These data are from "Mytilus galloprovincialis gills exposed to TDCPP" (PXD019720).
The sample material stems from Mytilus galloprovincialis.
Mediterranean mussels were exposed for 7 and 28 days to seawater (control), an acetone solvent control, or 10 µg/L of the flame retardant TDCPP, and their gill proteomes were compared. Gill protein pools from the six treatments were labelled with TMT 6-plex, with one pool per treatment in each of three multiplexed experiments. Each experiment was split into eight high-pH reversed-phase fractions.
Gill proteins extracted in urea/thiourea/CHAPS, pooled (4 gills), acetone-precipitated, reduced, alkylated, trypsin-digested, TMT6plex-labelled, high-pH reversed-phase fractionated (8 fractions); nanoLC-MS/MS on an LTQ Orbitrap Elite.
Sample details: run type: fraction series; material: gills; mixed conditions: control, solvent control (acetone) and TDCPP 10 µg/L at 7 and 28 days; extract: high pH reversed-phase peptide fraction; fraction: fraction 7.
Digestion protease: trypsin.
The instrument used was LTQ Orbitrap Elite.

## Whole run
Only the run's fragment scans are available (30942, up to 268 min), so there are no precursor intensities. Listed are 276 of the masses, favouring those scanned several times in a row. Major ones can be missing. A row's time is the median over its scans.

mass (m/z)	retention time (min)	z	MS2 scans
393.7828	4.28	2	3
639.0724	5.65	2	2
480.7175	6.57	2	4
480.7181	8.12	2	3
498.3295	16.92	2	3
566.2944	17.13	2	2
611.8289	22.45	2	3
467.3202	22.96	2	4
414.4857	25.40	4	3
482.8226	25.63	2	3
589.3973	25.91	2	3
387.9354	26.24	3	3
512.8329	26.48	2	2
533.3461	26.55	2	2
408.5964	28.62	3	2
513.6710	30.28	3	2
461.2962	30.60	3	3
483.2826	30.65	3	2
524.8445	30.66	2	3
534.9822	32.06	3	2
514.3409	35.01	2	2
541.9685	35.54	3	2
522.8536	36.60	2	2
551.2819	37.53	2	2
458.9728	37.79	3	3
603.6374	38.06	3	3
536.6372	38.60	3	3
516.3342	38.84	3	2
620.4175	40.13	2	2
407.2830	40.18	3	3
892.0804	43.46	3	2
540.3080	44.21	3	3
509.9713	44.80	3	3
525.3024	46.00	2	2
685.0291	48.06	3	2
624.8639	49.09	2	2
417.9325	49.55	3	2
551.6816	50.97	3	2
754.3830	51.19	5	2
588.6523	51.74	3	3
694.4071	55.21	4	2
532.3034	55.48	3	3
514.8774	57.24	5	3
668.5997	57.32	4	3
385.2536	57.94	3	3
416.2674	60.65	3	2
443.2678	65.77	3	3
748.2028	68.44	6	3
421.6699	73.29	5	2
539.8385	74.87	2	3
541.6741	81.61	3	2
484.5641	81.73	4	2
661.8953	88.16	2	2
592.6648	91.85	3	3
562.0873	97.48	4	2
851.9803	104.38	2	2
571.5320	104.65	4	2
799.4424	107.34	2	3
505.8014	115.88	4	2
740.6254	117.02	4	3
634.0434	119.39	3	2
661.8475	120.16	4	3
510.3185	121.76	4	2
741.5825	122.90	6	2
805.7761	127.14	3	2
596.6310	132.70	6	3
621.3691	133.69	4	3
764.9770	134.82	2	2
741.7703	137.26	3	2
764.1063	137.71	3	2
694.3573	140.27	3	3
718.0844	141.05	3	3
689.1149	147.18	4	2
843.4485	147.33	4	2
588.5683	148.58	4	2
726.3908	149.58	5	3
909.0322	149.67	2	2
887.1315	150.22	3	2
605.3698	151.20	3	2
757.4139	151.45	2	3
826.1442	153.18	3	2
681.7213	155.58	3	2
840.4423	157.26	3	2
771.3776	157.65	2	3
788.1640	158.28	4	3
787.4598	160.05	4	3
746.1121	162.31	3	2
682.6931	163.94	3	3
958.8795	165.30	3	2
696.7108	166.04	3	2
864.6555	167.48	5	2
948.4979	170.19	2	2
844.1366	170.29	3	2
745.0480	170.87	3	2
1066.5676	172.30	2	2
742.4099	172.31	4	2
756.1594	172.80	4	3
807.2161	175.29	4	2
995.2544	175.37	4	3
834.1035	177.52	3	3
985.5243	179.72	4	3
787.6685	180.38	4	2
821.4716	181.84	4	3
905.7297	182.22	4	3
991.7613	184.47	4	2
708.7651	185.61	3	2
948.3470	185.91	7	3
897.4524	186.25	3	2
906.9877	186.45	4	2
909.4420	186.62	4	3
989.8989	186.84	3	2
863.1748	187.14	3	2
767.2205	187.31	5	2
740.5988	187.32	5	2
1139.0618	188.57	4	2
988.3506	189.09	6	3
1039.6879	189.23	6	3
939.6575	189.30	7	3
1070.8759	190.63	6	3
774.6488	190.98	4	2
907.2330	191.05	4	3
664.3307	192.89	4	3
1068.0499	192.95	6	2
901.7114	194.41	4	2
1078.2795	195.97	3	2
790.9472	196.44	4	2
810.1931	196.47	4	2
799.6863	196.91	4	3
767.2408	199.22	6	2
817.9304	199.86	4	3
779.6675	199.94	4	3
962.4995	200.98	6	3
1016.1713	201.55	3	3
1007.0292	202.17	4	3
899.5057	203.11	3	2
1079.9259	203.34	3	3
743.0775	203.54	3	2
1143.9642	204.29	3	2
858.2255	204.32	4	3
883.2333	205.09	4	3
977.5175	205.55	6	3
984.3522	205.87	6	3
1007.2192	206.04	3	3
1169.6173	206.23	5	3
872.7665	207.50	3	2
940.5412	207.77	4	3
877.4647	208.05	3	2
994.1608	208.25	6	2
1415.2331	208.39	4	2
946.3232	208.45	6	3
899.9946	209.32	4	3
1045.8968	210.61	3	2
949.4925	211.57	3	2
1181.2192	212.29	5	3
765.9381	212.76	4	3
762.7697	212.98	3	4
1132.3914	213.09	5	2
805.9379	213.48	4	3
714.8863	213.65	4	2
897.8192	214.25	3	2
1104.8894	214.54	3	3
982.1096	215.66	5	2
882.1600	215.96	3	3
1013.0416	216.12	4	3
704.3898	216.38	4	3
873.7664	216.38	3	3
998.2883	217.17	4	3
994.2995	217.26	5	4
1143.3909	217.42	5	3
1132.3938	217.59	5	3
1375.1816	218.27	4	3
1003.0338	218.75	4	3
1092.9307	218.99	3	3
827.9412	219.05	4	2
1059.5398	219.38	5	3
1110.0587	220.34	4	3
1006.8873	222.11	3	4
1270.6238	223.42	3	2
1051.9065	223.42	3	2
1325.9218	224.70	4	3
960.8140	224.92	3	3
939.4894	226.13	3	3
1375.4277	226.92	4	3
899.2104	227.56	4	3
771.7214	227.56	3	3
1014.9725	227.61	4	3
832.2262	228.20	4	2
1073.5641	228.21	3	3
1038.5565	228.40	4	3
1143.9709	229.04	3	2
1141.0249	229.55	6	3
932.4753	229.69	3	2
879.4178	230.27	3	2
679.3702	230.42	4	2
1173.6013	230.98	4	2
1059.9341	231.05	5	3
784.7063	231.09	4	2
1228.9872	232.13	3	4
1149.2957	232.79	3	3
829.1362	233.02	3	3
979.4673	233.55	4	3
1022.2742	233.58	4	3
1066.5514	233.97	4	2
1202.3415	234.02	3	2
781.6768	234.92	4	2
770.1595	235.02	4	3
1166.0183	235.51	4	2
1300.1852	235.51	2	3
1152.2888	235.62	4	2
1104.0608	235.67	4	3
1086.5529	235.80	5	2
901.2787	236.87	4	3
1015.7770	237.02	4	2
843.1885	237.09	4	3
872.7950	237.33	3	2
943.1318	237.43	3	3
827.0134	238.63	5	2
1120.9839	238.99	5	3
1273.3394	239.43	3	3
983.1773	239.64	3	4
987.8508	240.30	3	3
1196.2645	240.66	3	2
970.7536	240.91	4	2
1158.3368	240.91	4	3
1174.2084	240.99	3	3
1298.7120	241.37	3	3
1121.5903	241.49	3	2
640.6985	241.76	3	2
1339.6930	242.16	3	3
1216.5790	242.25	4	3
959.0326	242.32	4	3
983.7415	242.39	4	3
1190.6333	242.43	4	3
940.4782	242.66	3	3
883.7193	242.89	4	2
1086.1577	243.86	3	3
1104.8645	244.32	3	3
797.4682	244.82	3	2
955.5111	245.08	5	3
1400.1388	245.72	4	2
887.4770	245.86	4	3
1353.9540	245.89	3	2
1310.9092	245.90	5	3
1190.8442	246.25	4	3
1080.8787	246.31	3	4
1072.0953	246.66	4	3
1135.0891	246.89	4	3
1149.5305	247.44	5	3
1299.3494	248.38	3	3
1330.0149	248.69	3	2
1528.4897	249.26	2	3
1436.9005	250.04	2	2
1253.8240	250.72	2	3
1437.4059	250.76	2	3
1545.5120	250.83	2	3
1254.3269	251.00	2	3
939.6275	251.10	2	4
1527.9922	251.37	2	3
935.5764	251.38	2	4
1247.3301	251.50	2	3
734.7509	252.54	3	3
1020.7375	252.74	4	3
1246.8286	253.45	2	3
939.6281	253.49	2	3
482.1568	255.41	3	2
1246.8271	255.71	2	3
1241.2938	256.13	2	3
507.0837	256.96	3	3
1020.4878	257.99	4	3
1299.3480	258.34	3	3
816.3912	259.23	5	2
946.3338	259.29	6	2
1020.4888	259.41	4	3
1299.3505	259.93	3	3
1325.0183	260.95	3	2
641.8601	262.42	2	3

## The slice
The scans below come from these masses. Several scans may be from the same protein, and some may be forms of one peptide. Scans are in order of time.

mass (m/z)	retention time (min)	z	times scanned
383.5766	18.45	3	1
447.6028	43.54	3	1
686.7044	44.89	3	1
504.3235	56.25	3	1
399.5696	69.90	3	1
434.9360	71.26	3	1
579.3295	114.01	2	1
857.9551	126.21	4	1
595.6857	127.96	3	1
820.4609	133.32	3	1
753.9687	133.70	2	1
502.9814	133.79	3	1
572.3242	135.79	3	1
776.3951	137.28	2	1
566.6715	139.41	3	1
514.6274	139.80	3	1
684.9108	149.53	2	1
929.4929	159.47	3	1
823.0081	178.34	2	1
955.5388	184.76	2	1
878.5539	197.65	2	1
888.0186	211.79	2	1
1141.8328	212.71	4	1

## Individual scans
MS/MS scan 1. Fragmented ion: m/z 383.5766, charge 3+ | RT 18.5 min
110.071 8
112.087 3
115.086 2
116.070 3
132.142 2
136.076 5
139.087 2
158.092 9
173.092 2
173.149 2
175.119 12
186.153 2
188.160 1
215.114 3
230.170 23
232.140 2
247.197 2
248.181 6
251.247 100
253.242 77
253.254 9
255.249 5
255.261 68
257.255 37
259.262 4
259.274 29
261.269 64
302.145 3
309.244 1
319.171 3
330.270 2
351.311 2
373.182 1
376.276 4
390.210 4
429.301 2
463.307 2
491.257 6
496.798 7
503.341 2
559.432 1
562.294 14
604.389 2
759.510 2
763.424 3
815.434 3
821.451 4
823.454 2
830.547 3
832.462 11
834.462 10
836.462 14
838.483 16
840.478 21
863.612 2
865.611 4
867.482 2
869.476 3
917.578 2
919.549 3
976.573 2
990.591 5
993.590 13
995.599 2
ID: [TMT6plex]-K[TMT6plex]ATASGR, 90%
From: Testicular haploid expressed gene protein-like (MGAL_10B066019, A0A8B6EDU5)
What each peak is: 112.09 R-NH3 immonium, 158.09 y1-NH3, 175.12 y1, 215.11 y2-NH3, 230.17 whole tag, 232.14 y2, 302.15 y3-NH3, 319.17 y3, 373.18 y4-NH3, 390.21 y4, 491.26 y5, 559.43 a1, 562.29 y6, 759.51 b3, 830.55 b4, 917.58 b5

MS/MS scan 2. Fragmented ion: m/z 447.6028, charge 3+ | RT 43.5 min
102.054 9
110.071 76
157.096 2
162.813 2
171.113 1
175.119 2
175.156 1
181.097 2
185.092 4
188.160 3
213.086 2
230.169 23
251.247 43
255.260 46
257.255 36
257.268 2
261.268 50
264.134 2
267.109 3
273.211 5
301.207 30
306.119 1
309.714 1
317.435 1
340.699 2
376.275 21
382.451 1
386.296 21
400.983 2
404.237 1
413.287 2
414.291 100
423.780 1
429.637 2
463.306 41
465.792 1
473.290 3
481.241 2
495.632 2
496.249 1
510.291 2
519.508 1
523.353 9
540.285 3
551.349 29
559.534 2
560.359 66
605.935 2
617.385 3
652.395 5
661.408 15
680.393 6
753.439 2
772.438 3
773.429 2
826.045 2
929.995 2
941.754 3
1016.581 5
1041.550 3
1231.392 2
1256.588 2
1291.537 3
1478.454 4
ID: [TMT6plex]-AIHETPSK[TMT6plex], 99%
From: Uncharacterized protein (MGAL_10B060991, A0A8B6EX90)
What each peak is: 102.05 E immonium, 110.07 H immonium, 157.10 internal PS-CO, 185.09 internal PS, 230.17 whole tag, 267.11 internal HE, 273.21 a1, 301.21 b1, 340.70 b4++, 376.28 y1, 386.30 a2, 414.29 b2, 463.31 y2, 481.24 internal IHET, 523.35 a3, 551.35 b3, 560.36 y3, 652.40 a4, 661.41 y4, 680.39 b4, 772.44 y5-H2O, 773.43 y5-NH3

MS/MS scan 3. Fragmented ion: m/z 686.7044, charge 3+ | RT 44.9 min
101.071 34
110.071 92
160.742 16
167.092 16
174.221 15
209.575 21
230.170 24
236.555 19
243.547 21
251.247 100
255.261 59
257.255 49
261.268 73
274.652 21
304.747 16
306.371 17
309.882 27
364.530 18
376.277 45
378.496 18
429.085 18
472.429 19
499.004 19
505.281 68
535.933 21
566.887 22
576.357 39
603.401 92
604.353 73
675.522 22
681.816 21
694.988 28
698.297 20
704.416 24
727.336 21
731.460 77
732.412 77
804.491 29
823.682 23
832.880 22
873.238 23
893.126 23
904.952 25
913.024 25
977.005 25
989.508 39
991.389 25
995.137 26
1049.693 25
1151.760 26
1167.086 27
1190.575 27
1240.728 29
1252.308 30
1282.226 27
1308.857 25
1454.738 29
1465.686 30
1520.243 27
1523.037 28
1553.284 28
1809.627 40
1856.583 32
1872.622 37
ID: [TMT6plex]-SSTVQQEGSGHQNIK[TMT6plex], 99%
From: Coronin (MGAL_10B069453, A0A8B6CM73)
What each peak is: 101.07 Q immonium, 110.07 H immonium, 230.17 whole tag, 376.28 y1, 505.28 b3, 576.36 a4, 603.40 y3, 604.35 b4, 704.42 a5, 731.46 y4, 732.41 b5, 989.51 b7, 1190.58 b10, 1454.74 y11

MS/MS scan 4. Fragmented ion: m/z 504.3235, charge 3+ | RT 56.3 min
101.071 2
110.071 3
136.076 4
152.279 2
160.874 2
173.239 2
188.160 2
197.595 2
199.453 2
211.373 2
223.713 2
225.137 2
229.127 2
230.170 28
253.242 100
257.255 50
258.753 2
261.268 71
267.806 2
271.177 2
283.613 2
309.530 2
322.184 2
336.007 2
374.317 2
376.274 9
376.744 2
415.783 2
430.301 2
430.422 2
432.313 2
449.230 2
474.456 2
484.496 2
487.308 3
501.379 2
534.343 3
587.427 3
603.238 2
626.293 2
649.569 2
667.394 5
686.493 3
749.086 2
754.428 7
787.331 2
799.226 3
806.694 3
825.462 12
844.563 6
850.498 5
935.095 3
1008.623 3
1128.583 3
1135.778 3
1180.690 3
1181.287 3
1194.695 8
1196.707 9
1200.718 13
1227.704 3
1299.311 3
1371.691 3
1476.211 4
ID: [TMT6plex]-K[TMT6plex]VASYQK[TMT6plex], 90%
From: Link domain-containing protein (MGAL_10B058414, A0A8B6BRW7)
What each peak is: 101.07 Q immonium, 136.08 Y immonium, 230.17 whole tag, 376.27 y1, 487.31 y2-NH3, 587.43 b1, 667.39 y3, 686.49 b2, 754.43 y4, 825.46 y5, 844.56 b4

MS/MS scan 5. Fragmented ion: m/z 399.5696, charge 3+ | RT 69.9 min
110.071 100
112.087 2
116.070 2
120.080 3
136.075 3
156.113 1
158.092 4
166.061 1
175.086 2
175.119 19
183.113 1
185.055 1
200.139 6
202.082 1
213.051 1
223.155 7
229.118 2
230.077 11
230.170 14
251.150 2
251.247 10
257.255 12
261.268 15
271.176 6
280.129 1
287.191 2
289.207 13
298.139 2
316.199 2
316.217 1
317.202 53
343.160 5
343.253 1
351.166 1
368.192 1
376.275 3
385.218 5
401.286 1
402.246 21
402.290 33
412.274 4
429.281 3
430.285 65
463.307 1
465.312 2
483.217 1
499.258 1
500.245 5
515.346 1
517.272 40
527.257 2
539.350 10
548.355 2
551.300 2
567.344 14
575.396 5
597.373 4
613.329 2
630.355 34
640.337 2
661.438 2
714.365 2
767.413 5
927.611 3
ID: [TMT6plex]-SLHIDNIR, 95%
From: Coronin (MGAL_10B069453, A0A8B6CM73)
What each peak is: 110.07 H immonium, 112.09 R-NH3 immonium, 158.09 y1-NH3, 175.12 y1, 202.08 internal DN-CO, 223.16 internal LH-CO, 229.12 internal ID, 230.08 internal DN, 230.17 whole tag, 251.15 internal LH, 271.18 y2-NH3, 289.21 a1, 317.20 b1, 343.16 internal IDN, 385.22 y3-NH3, 402.25 y3, 402.29 a2, 412.27 b2-H2O, 430.29 b2, 499.26 y4-H2O, 500.25 y4-NH3, 517.27 y4, 539.35 a3, 567.34 b3, 613.33 y5-NH3, 630.36 y5, 767.41 y6

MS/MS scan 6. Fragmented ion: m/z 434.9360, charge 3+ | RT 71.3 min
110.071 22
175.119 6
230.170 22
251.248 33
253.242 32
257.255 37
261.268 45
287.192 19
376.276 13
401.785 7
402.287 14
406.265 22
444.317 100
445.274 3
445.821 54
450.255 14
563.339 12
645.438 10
ID: [TMT6plex]-GYLHNIK[TMT6plex], 95%
From: Luciferin 4-monooxygenase (MGAL_10B089399, A0A8B6FHM2)
What each peak is: 110.07 H immonium, 230.17 whole tag, 287.19 b1, 376.28 y1, 450.26 b2, 563.34 b3

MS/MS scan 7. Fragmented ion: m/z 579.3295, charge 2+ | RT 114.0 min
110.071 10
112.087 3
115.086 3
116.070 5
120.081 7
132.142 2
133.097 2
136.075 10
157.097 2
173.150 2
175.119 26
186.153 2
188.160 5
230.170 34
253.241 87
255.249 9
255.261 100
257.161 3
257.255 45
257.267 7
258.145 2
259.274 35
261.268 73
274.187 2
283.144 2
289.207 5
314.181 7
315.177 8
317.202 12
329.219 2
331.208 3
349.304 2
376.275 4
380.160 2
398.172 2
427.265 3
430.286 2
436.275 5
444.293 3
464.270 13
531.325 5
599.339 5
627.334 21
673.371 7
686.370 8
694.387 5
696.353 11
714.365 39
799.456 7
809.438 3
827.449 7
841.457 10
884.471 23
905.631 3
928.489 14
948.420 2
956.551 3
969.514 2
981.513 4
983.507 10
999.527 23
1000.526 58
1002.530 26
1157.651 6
ID: [TMT6plex]-SFYSLGVR, 99%
From: Dipeptidase (MGAL_10B022806, A0A8B6DQE9)
What each peak is: 112.09 R-NH3 immonium, 120.08 F immonium, 136.08 Y immonium, 175.12 y1, 230.17 whole tag, 257.16 y2-NH3, 258.15 internal SLG, 274.19 y2, 289.21 a1, 314.18 y3-NH3, 317.20 b1, 331.21 y3, 380.16 internal FYS-H2O, 398.17 internal FYS, 427.27 y4-NH3, 436.28 a2, 444.29 y4, 464.27 b2, 531.33 y5, 599.34 a3, 627.33 b3, 686.37 a4, 694.39 y6, 696.35 b4-H2O, 714.37 b4, 799.46 a5, 809.44 b5-H2O, 827.45 b5, 841.46 y7, 884.47 b6, 1157.65 p

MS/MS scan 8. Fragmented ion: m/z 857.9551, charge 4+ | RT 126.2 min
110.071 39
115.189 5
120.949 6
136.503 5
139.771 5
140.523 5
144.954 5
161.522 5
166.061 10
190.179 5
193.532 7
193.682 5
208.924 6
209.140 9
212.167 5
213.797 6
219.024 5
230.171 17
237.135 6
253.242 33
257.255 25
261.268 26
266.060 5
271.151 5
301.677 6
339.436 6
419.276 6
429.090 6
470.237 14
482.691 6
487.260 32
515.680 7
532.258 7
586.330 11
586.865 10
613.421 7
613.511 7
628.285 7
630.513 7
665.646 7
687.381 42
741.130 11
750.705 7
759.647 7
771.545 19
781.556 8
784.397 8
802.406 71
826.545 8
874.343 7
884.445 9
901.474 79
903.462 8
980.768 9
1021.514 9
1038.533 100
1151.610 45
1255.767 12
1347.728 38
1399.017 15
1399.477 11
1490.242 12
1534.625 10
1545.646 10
ID: [TMT6plex]-LK[TMT6plex]APVC[Carbamidomethyl]QGYGMTETSPVIHVDTVPNTR, 90%
From: Luciferin 4-monooxygenase (MGAL_10B089399, A0A8B6FHM2)
What each peak is: 110.07 H immonium, 209.14 internal HV-CO, 230.17 whole tag, 237.14 internal HV, 470.24 y4-NH3, 487.26 y4, 586.33 y5, 687.38 y6, 771.55 b3, 784.40 y7-H2O, 802.41 y7, 884.45 y8-NH3, 901.47 y8, 1021.51 y9-NH3, 1038.53 y9, 1151.61 y10, 1255.77 b7, 1347.73 y12

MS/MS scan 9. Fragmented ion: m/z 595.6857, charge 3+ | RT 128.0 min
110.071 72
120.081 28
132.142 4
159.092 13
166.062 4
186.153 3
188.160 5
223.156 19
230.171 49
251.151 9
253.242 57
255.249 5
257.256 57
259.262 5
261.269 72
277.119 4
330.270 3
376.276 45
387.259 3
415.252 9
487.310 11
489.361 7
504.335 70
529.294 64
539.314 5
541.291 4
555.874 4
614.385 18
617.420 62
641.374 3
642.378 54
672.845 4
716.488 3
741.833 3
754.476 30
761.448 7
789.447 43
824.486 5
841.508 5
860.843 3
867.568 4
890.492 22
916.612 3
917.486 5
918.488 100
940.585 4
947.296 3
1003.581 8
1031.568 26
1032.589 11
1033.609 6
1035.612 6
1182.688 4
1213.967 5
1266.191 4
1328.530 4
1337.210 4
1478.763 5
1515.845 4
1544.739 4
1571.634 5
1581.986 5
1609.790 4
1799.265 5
ID: [TMT6plex]-GQNLFEIHIQK[TMT6plex], 99%
From: Protein fantom (MGAL_10B072550, A0A8B6C3X4)
What each peak is: 110.07 H immonium, 120.08 F immonium, 223.16 internal IH-CO, 230.17 whole tag, 251.15 internal IH, 277.12 internal FE, 376.28 y1, 387.26 a2, 415.25 b2, 487.31 y2-NH3, 504.34 y2, 529.29 b3, 614.39 a4, 617.42 y3, 642.38 b4, 754.48 y4, 761.45 a5, 789.45 b5, 867.57 y5, 890.49 a6, 918.49 b6, 1003.58 a7, 1031.57 b7
Apparently also in the isolation window: [TMT6plex]-GRDLIGVQNLIK[TMT6plex], 3+, precursor 595.38. Ions: 489.36 y2, 716.49 y4, 841.51 b6, 940.59 b7, 1182.69 b9

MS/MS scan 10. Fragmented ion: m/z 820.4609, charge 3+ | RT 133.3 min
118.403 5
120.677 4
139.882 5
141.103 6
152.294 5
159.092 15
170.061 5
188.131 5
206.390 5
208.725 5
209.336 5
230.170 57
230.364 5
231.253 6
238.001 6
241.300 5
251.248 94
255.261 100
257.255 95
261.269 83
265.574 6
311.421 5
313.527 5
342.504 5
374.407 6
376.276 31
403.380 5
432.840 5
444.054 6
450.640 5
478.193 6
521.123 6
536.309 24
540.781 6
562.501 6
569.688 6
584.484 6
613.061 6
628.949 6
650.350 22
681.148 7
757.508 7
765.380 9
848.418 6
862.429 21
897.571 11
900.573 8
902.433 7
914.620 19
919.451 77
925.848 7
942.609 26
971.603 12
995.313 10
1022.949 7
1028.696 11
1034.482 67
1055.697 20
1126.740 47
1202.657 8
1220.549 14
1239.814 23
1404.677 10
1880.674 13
ID: [TMT6plex]-LK[TMT6plex]NQIALWN[Deamidated]GPDNC[Carbamidomethyl]K[TMT6plex], 99%
From: Uncharacterized protein (MGAL_10B060991, A0A8B6EX90)
What each peak is: 159.09 W immonium, 230.17 whole tag, 376.28 y1, 536.31 y2, 650.35 y3, 765.38 y4, 862.43 y5, 902.43 y6-NH3, 914.62 a4, 919.45 y6, 942.61 b4, 1034.48 y7, 1055.70 b5, 1126.74 b6, 1220.55 y8, 1239.81 b7, 1404.68 y10

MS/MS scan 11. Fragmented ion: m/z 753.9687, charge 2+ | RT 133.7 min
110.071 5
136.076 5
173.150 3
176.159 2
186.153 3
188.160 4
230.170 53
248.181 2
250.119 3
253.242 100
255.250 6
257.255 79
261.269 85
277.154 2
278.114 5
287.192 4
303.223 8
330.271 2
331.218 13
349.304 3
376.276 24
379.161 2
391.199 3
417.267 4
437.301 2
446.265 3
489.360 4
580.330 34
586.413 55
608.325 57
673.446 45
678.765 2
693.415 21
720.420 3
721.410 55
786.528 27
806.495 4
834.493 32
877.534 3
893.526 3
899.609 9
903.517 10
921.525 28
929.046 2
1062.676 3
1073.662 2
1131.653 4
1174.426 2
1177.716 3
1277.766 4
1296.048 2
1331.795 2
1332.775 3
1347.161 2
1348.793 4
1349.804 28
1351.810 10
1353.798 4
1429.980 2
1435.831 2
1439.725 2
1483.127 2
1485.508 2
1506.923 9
ID: [TMT6plex]-TNYIISPLK[TMT6plex], 99%
From: Link domain-containing protein (MGAL_10B058414, A0A8B6BRW7)
What each peak is: 136.08 Y immonium, 230.17 whole tag, 250.12 internal NY-CO, 277.15 internal YI, 278.11 internal NY, 303.22 a1, 331.22 b1, 376.28 y1, 391.20 internal NYI, 417.27 a2, 489.36 y2, 580.33 a3, 586.41 y3, 608.33 b3, 673.45 y4, 693.42 a4, 721.41 b4, 786.53 y5, 806.50 a5, 834.49 b5, 893.53 a6, 899.61 y6, 903.52 b6-H2O, 921.53 b6, 1062.68 y7, 1131.65 b8, 1506.92 p

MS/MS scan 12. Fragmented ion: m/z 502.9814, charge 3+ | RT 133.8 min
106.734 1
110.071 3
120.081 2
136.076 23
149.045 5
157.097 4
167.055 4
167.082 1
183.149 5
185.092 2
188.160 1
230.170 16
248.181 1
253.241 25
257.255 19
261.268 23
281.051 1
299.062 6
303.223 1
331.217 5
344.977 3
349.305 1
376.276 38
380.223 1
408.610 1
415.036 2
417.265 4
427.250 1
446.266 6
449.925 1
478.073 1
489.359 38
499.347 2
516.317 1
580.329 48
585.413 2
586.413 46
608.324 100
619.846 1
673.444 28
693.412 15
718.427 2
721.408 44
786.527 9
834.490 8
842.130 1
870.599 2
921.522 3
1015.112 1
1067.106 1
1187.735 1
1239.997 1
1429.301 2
Same neutral mass as scan 11, in a different charge state and at about the same time. Shared peaks include that scan's b4, b5, b6, y1, y2, y3, y4 and y5.
ID: [TMT6plex]-TNYIISPLK[TMT6plex], 99%
From: Link domain-containing protein (MGAL_10B058414, A0A8B6BRW7)
What each peak is: 136.08 Y immonium, 157.10 internal SP-CO, 167.08 internal SP-H2O, 185.09 internal SP, 230.17 whole tag, 303.22 a1, 331.22 b1, 376.28 y1, 417.27 a2, 427.25 b2-H2O, 489.36 y2, 580.33 a3, 586.41 y3, 608.32 b3, 673.44 y4, 693.41 a4, 721.41 b4, 786.53 y5, 834.49 b5, 921.52 b6

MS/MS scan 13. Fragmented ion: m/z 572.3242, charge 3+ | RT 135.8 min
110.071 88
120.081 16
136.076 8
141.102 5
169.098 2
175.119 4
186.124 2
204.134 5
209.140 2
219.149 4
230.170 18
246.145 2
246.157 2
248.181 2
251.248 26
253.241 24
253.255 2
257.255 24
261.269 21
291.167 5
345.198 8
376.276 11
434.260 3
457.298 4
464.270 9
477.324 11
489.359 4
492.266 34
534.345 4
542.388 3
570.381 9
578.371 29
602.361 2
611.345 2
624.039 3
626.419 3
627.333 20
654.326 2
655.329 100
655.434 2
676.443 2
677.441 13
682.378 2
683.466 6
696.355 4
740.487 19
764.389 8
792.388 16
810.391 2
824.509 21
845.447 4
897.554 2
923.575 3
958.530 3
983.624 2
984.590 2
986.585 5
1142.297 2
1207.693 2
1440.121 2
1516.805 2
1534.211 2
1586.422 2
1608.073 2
ID: [TMT6plex]-DFYHVFVTTK[TMT6plex], 99%
From: F-box protein 36 (MGAL_10B004627, A0A8B6GJP2)
What each peak is: 110.07 H immonium, 120.08 F immonium, 136.08 Y immonium, 230.17 whole tag, 345.20 b1, 376.28 y1, 464.27 a2, 477.32 y2, 492.27 b2, 578.37 y3, 627.33 a3, 655.33 b3, 677.44 y4, 764.39 a4, 792.39 b4, 824.51 y5, 923.58 y6

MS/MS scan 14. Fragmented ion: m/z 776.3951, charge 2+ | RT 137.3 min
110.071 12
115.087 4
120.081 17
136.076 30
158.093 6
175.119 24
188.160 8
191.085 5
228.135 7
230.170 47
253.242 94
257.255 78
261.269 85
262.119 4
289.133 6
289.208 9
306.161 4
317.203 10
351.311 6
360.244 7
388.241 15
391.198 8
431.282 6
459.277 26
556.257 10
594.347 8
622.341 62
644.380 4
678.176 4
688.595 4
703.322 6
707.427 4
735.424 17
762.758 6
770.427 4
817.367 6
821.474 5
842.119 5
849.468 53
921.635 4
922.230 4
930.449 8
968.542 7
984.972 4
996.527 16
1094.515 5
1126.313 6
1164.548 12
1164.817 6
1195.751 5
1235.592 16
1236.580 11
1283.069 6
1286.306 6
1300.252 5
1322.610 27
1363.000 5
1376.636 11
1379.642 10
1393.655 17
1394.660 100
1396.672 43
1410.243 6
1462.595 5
ID: [TMT6plex]-SAAYINFYSMR, 99%
From: Link domain-containing protein (MGAL_10B058414, A0A8B6BRW7)
What each peak is: 120.08 F immonium, 136.08 Y immonium, 158.09 y1-NH3, 175.12 y1, 230.17 whole tag, 289.13 y2-NH3, 289.21 a1, 306.16 y2, 317.20 b1, 360.24 a2, 388.24 b2, 391.20 internal YIN, 431.28 a3, 459.28 b3, 556.26 y4, 594.35 a4, 622.34 b4, 703.32 y5, 707.43 a5, 735.42 b5, 817.37 y6, 821.47 a6, 849.47 b6, 930.45 y7, 968.54 a7, 996.53 b7, 1164.55 y9, 1235.59 y10

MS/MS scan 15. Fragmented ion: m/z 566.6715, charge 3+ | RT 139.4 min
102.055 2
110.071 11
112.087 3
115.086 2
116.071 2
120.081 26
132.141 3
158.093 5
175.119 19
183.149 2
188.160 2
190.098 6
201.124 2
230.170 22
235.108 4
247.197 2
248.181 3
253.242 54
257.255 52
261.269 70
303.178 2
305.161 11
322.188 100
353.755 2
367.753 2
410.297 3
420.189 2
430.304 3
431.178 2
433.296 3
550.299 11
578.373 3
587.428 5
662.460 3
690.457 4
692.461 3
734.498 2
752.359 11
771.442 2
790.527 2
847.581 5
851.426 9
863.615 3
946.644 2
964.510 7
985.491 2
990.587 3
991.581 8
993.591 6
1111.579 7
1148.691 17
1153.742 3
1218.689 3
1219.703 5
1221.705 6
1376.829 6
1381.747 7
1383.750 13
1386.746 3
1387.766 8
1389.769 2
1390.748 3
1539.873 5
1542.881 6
ID: [TMT6plex]-K[TMT6plex]FLVSDIDFR, 99%
From: Link domain-containing protein (MGAL_10B058414, A0A8B6BRW7)
What each peak is: 112.09 R-NH3 immonium, 120.08 F immonium, 158.09 y1-NH3, 175.12 y1, 230.17 whole tag, 305.16 y2-NH3, 322.19 y2, 367.75 b2++, 420.19 y3-NH3, 431.18 internal SDID, 550.30 y4, 587.43 b1, 734.50 b2, 752.36 y6, 847.58 b3, 851.43 y7, 946.64 b4, 964.51 y8, 1111.58 y9, 1376.83 b8

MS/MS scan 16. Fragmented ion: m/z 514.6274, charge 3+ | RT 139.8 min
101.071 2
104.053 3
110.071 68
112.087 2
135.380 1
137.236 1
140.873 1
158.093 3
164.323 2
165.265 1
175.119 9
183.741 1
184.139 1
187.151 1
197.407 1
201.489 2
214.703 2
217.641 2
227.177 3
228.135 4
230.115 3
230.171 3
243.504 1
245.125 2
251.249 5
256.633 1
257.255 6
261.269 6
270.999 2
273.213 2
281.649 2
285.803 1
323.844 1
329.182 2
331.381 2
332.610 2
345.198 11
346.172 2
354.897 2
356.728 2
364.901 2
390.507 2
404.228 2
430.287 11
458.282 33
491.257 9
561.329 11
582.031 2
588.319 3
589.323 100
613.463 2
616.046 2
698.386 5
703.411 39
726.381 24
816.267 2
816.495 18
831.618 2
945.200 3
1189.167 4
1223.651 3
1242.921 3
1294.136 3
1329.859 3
ID: [TMT6plex]-DIMHLLVQTSR, 99%
From: Uncharacterized protein (MGAL_10B024501, A0A8B6BMC1)
What each peak is: 101.07 Q immonium, 104.05 M immonium, 110.07 H immonium, 112.09 R-NH3 immonium, 158.09 y1-NH3, 175.12 y1, 227.18 internal LL, 228.14 internal VQ, 230.12 internal QT, 230.17 whole tag, 245.13 y2-NH3, 329.18 internal VQT, 345.20 b1, 346.17 y3-NH3, 430.29 a2, 458.28 b2, 491.26 y4, 561.33 a3, 589.32 b3, 698.39 a4, 703.41 y6, 726.38 b4, 816.50 y7

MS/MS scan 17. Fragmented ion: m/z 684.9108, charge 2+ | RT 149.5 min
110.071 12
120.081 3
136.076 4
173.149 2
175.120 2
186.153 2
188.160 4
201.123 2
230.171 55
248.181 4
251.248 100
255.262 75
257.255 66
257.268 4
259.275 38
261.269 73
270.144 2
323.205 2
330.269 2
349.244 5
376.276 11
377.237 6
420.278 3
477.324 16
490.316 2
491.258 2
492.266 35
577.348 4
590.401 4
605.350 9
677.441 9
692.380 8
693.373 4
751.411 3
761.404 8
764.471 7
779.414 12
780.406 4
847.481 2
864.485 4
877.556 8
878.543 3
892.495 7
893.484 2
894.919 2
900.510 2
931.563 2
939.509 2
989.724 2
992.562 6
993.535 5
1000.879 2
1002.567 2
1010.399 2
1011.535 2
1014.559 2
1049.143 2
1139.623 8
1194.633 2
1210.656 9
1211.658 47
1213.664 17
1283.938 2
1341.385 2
ID: [TMT6plex]-FDLSSITK[TMT6plex], 99%
From: Luciferin 4-monooxygenase (MGAL_10B089399, A0A8B6FHM2)
What each peak is: 120.08 F immonium, 230.17 whole tag, 349.24 a1, 376.28 y1, 377.24 b1, 477.32 y2, 492.27 b2, 590.40 y3, 605.35 b3, 677.44 y4, 692.38 b4, 761.40 b5-H2O, 764.47 y5, 779.41 b5, 877.56 y6, 892.50 b6

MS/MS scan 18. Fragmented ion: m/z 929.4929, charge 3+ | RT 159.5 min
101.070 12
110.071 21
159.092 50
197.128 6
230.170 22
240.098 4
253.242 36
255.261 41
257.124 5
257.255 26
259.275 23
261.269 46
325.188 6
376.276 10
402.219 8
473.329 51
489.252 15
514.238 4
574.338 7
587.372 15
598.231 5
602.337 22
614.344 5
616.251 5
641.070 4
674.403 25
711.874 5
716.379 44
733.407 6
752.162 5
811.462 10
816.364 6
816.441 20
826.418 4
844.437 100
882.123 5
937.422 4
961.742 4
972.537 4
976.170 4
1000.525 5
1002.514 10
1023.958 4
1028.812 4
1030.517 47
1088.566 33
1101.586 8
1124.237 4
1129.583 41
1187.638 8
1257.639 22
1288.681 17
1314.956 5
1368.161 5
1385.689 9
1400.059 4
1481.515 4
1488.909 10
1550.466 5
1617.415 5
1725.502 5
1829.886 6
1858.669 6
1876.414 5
ID: [TMT6plex]-GDSLNQWVQQITVGGYHSNPK[TMT6plex], 99%
From: PFL domain-containing protein (MGAL_10B084225, A0A8B6H7L8)
What each peak is: 101.07 Q immonium, 110.07 H immonium, 159.09 W immonium, 230.17 whole tag, 257.12 internal QQ, 376.28 y1, 402.22 b2, 473.33 y2, 489.25 b3, 574.34 a4, 587.37 y3, 602.34 b4, 674.40 y4, 716.38 b5, 811.46 y5, 816.44 a6, 844.44 b6, 1030.52 b7, 1088.57 y8, 1101.59 a8, 1129.58 b8, 1187.64 y9, 1257.64 b9, 1288.68 y10

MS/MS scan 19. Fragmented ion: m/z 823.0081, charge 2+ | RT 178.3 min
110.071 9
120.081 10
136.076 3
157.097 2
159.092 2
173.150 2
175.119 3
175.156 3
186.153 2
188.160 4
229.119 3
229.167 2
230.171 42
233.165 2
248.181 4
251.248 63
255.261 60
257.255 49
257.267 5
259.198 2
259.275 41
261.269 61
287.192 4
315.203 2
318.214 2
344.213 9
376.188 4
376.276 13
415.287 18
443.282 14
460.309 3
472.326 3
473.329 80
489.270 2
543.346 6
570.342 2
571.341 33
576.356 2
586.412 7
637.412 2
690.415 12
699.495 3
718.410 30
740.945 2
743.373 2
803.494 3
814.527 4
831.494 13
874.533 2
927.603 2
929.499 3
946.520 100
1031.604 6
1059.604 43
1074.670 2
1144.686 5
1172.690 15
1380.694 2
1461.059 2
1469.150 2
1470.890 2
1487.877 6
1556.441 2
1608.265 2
ID: [TMT6plex]-GGVQFIDLIPK[TMT6plex], 99%
From: Luciferin 4-monooxygenase (MGAL_10B089399, A0A8B6FHM2)
What each peak is: 120.08 F immonium, 157.10 internal GV, 229.12 internal ID, 230.17 whole tag, 259.20 a1, 287.19 b1, 344.21 b2, 376.19 internal FID, 376.28 y1, 415.29 a3, 443.28 b3, 473.33 y2, 489.27 internal FIDL, 543.35 a4, 571.34 b4, 586.41 y3, 690.42 a5, 699.50 y4, 718.41 b5, 803.49 a6, 814.53 y5, 831.49 b6, 927.60 y6, 929.50 b7-NH3, 946.52 b7, 1031.60 a8, 1059.60 b8, 1074.67 y7, 1144.69 a9, 1172.69 b9

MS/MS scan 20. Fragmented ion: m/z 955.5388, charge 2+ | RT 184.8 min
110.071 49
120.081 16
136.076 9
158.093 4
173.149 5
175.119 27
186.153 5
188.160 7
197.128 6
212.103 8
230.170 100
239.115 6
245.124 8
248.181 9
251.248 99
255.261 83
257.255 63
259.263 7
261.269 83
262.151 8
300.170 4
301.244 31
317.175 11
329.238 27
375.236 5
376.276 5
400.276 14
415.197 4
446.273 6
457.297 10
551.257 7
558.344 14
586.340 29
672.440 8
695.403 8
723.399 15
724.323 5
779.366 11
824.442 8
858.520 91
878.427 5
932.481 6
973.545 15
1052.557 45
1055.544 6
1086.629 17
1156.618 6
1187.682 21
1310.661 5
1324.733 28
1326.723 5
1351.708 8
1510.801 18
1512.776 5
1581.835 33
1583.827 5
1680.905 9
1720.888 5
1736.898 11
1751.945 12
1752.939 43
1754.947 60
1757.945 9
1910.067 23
ID: [TMT6plex]-VAGEHTLDWLLAISR, 99%
From: F-box protein 36 (MGAL_10B004627, A0A8B6GJP2)
What each peak is: 110.07 H immonium, 158.09 y1-NH3, 175.12 y1, 230.17 whole tag, 245.12 y2-NH3, 262.15 y2, 301.24 a1, 329.24 b1, 375.24 y3, 400.28 b2, 415.20 internal LDW, 446.27 y4, 457.30 b3, 558.34 a4, 586.34 b4, 672.44 y6, 695.40 a5, 723.40 b5, 824.44 b6, 858.52 y7, 973.55 y8, 1052.56 b8, 1086.63 y9, 1187.68 y10, 1324.73 y11, 1510.80 y13, 1581.84 y14, 1910.07 p

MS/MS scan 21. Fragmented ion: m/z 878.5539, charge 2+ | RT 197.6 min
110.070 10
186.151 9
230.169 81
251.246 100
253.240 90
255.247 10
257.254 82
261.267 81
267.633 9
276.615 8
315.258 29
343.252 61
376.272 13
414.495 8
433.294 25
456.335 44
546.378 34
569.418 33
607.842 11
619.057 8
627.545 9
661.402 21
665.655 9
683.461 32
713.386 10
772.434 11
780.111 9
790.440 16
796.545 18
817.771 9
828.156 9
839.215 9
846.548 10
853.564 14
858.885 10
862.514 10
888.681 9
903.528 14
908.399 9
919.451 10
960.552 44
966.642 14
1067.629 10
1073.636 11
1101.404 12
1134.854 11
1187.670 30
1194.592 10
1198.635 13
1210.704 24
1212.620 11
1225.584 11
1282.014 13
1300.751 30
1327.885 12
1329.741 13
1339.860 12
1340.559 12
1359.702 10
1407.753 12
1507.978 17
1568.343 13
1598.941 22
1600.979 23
ID: [TMT6plex]-IILNLGLEDIGK[TMT6plex], 99%
From: F-box protein 36 (MGAL_10B004627, A0A8B6GJP2)
What each peak is: 230.17 whole tag, 315.26 a1, 343.25 b1, 376.27 y1, 433.29 y2, 456.34 b2, 546.38 y3, 569.42 b3, 661.40 y4, 683.46 b4, 772.43 y5-H2O, 790.44 y5, 796.55 b5, 853.56 b6, 903.53 y6, 960.55 y7, 966.64 b7, 1073.64 y8, 1187.67 y9, 1210.70 b9, 1300.75 y10

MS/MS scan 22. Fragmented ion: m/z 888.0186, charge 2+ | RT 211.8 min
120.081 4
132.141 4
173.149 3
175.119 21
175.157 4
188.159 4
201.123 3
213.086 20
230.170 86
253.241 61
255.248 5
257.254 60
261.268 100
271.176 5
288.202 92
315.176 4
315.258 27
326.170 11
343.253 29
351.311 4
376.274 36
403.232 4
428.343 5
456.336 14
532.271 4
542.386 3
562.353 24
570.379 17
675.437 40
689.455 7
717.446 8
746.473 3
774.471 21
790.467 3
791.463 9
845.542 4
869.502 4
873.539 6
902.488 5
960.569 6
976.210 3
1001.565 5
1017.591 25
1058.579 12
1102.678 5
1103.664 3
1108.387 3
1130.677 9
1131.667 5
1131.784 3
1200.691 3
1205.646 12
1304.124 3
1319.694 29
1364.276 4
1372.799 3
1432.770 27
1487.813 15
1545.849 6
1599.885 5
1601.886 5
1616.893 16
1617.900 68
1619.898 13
ID: [TMT6plex]-LLNFGVSGLIEDIR, 99%
From: PFL domain-containing protein (MGAL_10B084225, A0A8B6H7L8)
What each peak is: 120.08 F immonium, 175.12 y1, 230.17 whole tag, 271.18 y2-NH3, 288.20 y2, 315.26 a1, 343.25 b1, 403.23 y3, 428.34 a2, 456.34 b2, 532.27 y4, 542.39 a3, 570.38 b3, 689.46 a4, 717.45 b4, 746.47 a5, 774.47 b5, 845.54 a6, 873.54 b6, 902.49 y8, 960.57 b7, 1001.57 y9, 1017.59 b8, 1058.58 y10, 1102.68 a9, 1130.68 b9, 1205.65 y11, 1319.69 y12, 1372.80 b11, 1432.77 y13, 1487.81 b12

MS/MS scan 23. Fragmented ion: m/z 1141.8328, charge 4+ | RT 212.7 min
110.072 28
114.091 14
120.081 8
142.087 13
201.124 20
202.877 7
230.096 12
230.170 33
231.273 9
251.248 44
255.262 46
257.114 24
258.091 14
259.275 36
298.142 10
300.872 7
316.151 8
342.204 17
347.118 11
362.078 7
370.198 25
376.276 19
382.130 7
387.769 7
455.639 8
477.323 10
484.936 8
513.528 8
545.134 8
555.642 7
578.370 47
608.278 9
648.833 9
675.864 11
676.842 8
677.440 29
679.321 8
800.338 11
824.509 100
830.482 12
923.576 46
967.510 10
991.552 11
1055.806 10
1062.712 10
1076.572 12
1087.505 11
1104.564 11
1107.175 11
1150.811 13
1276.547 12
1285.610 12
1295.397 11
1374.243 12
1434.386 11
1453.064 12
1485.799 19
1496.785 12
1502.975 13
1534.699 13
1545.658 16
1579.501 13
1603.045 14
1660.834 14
Relative to scan 13, this peptide measures about 2849.35 Da heavier. Shared peaks include that scan's y1, y2, y3, y4, y5 and y6.
ID: [Acetyl]-VDISPC[Carbamidomethyl]WLNEHNALVDFGATANAPSK[TMT6plex]DFYHVFVTTK[TMT6plex], 90%
From: F-box protein 36 (MGAL_10B004627, A0A8B6GJP2)
What each peak is: 110.07 H immonium, 114.09 a1, 120.08 F immonium, 142.09 b1, 230.17 whole tag, 257.11 b2, 298.14 internal DIS-H2O, 316.15 internal DIS, 342.20 a3, 370.20 b3, 376.28 y1, 477.32 y2, 578.37 y3, 677.44 y4, 800.34 internal PC[Carbamidomethyl]WLNE, 824.51 y5, 923.58 y6, 967.51 internal PSK[TMT6plex]DFY, 1485.80 y10

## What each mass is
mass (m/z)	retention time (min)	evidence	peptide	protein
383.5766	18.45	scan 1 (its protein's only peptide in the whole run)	[TMT6plex]-K[TMT6plex]ATASGR	Testicular haploid expressed gene protein-like (A0A8B6EDU5) (rests on one peptide)
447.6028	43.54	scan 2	[TMT6plex]-AIHETPSK[TMT6plex]	Uncharacterized protein (A0A8B6EX90)
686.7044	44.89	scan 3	[TMT6plex]-SSTVQQEGSGHQNIK[TMT6plex]	Coronin (A0A8B6CM73)
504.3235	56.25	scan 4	[TMT6plex]-K[TMT6plex]VASYQK[TMT6plex]	Link domain-containing protein (A0A8B6BRW7)
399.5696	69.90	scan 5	[TMT6plex]-SLHIDNIR	Coronin (A0A8B6CM73)
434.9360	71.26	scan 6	[TMT6plex]-GYLHNIK[TMT6plex]	Luciferin 4-monooxygenase (A0A8B6FHM2)
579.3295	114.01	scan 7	[TMT6plex]-SFYSLGVR	Dipeptidase (A0A8B6DQE9)
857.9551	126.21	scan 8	[TMT6plex]-LK[TMT6plex]APVC[Carbamidomethyl]QGYGMTETSPVIHVDTVPNTR	Luciferin 4-monooxygenase (A0A8B6FHM2)
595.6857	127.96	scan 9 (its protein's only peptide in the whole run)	[TMT6plex]-GQNLFEIHIQK[TMT6plex]	Protein fantom (A0A8B6C3X4) (rests on one peptide)
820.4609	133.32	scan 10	[TMT6plex]-LK[TMT6plex]NQIALWN[Deamidated]GPDNC[Carbamidomethyl]K[TMT6plex]	Uncharacterized protein (A0A8B6EX90)
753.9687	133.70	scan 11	[TMT6plex]-TNYIISPLK[TMT6plex]	Link domain-containing protein (A0A8B6BRW7)
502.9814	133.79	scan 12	[TMT6plex]-TNYIISPLK[TMT6plex]	Link domain-containing protein (A0A8B6BRW7)
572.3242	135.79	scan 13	[TMT6plex]-DFYHVFVTTK[TMT6plex]	F-box protein 36 (A0A8B6GJP2)
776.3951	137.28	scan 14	[TMT6plex]-SAAYINFYSMR	Link domain-containing protein (A0A8B6BRW7)
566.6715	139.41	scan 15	[TMT6plex]-K[TMT6plex]FLVSDIDFR	Link domain-containing protein (A0A8B6BRW7)
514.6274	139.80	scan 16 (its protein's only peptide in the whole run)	[TMT6plex]-DIMHLLVQTSR	Uncharacterized protein (A0A8B6BMC1) (rests on one peptide)
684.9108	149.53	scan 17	[TMT6plex]-FDLSSITK[TMT6plex]	Luciferin 4-monooxygenase (A0A8B6FHM2)
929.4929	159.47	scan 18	[TMT6plex]-GDSLNQWVQQITVGGYHSNPK[TMT6plex]	PFL domain-containing protein (A0A8B6H7L8)
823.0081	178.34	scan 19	[TMT6plex]-GGVQFIDLIPK[TMT6plex]	Luciferin 4-monooxygenase (A0A8B6FHM2)
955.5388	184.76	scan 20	[TMT6plex]-VAGEHTLDWLLAISR	F-box protein 36 (A0A8B6GJP2)
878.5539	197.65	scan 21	[TMT6plex]-IILNLGLEDIGK[TMT6plex]	F-box protein 36 (A0A8B6GJP2)
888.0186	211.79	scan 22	[TMT6plex]-LLNFGVSGLIEDIR	PFL domain-containing protein (A0A8B6H7L8)
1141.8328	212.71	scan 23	[Acetyl]-VDISPC[Carbamidomethyl]WLNEHNALVDFGATANAPSK[TMT6plex]DFYHVFVTTK[TMT6plex]	F-box protein 36 (A0A8B6GJP2)

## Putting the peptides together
- Scans 2 and 10: 2 peptides of Uncharacterized protein (MGAL_10B060991, A0A8B6EX90). These scans cover residues 46-60 and 80-87 of its 163 residues.
- Scans 3 and 5: 2 peptides of Coronin (MGAL_10B069453, A0A8B6CM73). These scans cover residues 208-222 and 526-533 of its 968 residues.
- Scans 4, 11, 12, 14 and 15: 4 peptides of Link domain-containing protein (MGAL_10B058414, A0A8B6BRW7). These scans cover residues 243-253, 352-361, 407-413 and 831-839 of its 1078 residues.
- Scans 6, 8, 17 and 19: 4 peptides of Luciferin 4-monooxygenase (MGAL_10B089399, A0A8B6FHM2). These scans cover residues 343-350, 370-396, 438-444 and 551-561 of its 579 residues.
- Scans 13, 20, 21 and 23: 4 peptides of F-box protein 36 (MGAL_10B004627, A0A8B6GJP2). These scans cover residues 2-37, 81-95 and 112-123 of its 187 residues.
- Scans 18 and 22: 2 peptides of PFL domain-containing protein (MGAL_10B084225, A0A8B6H7L8). These scans cover residues 116-129 and 286-306 of its 827 residues.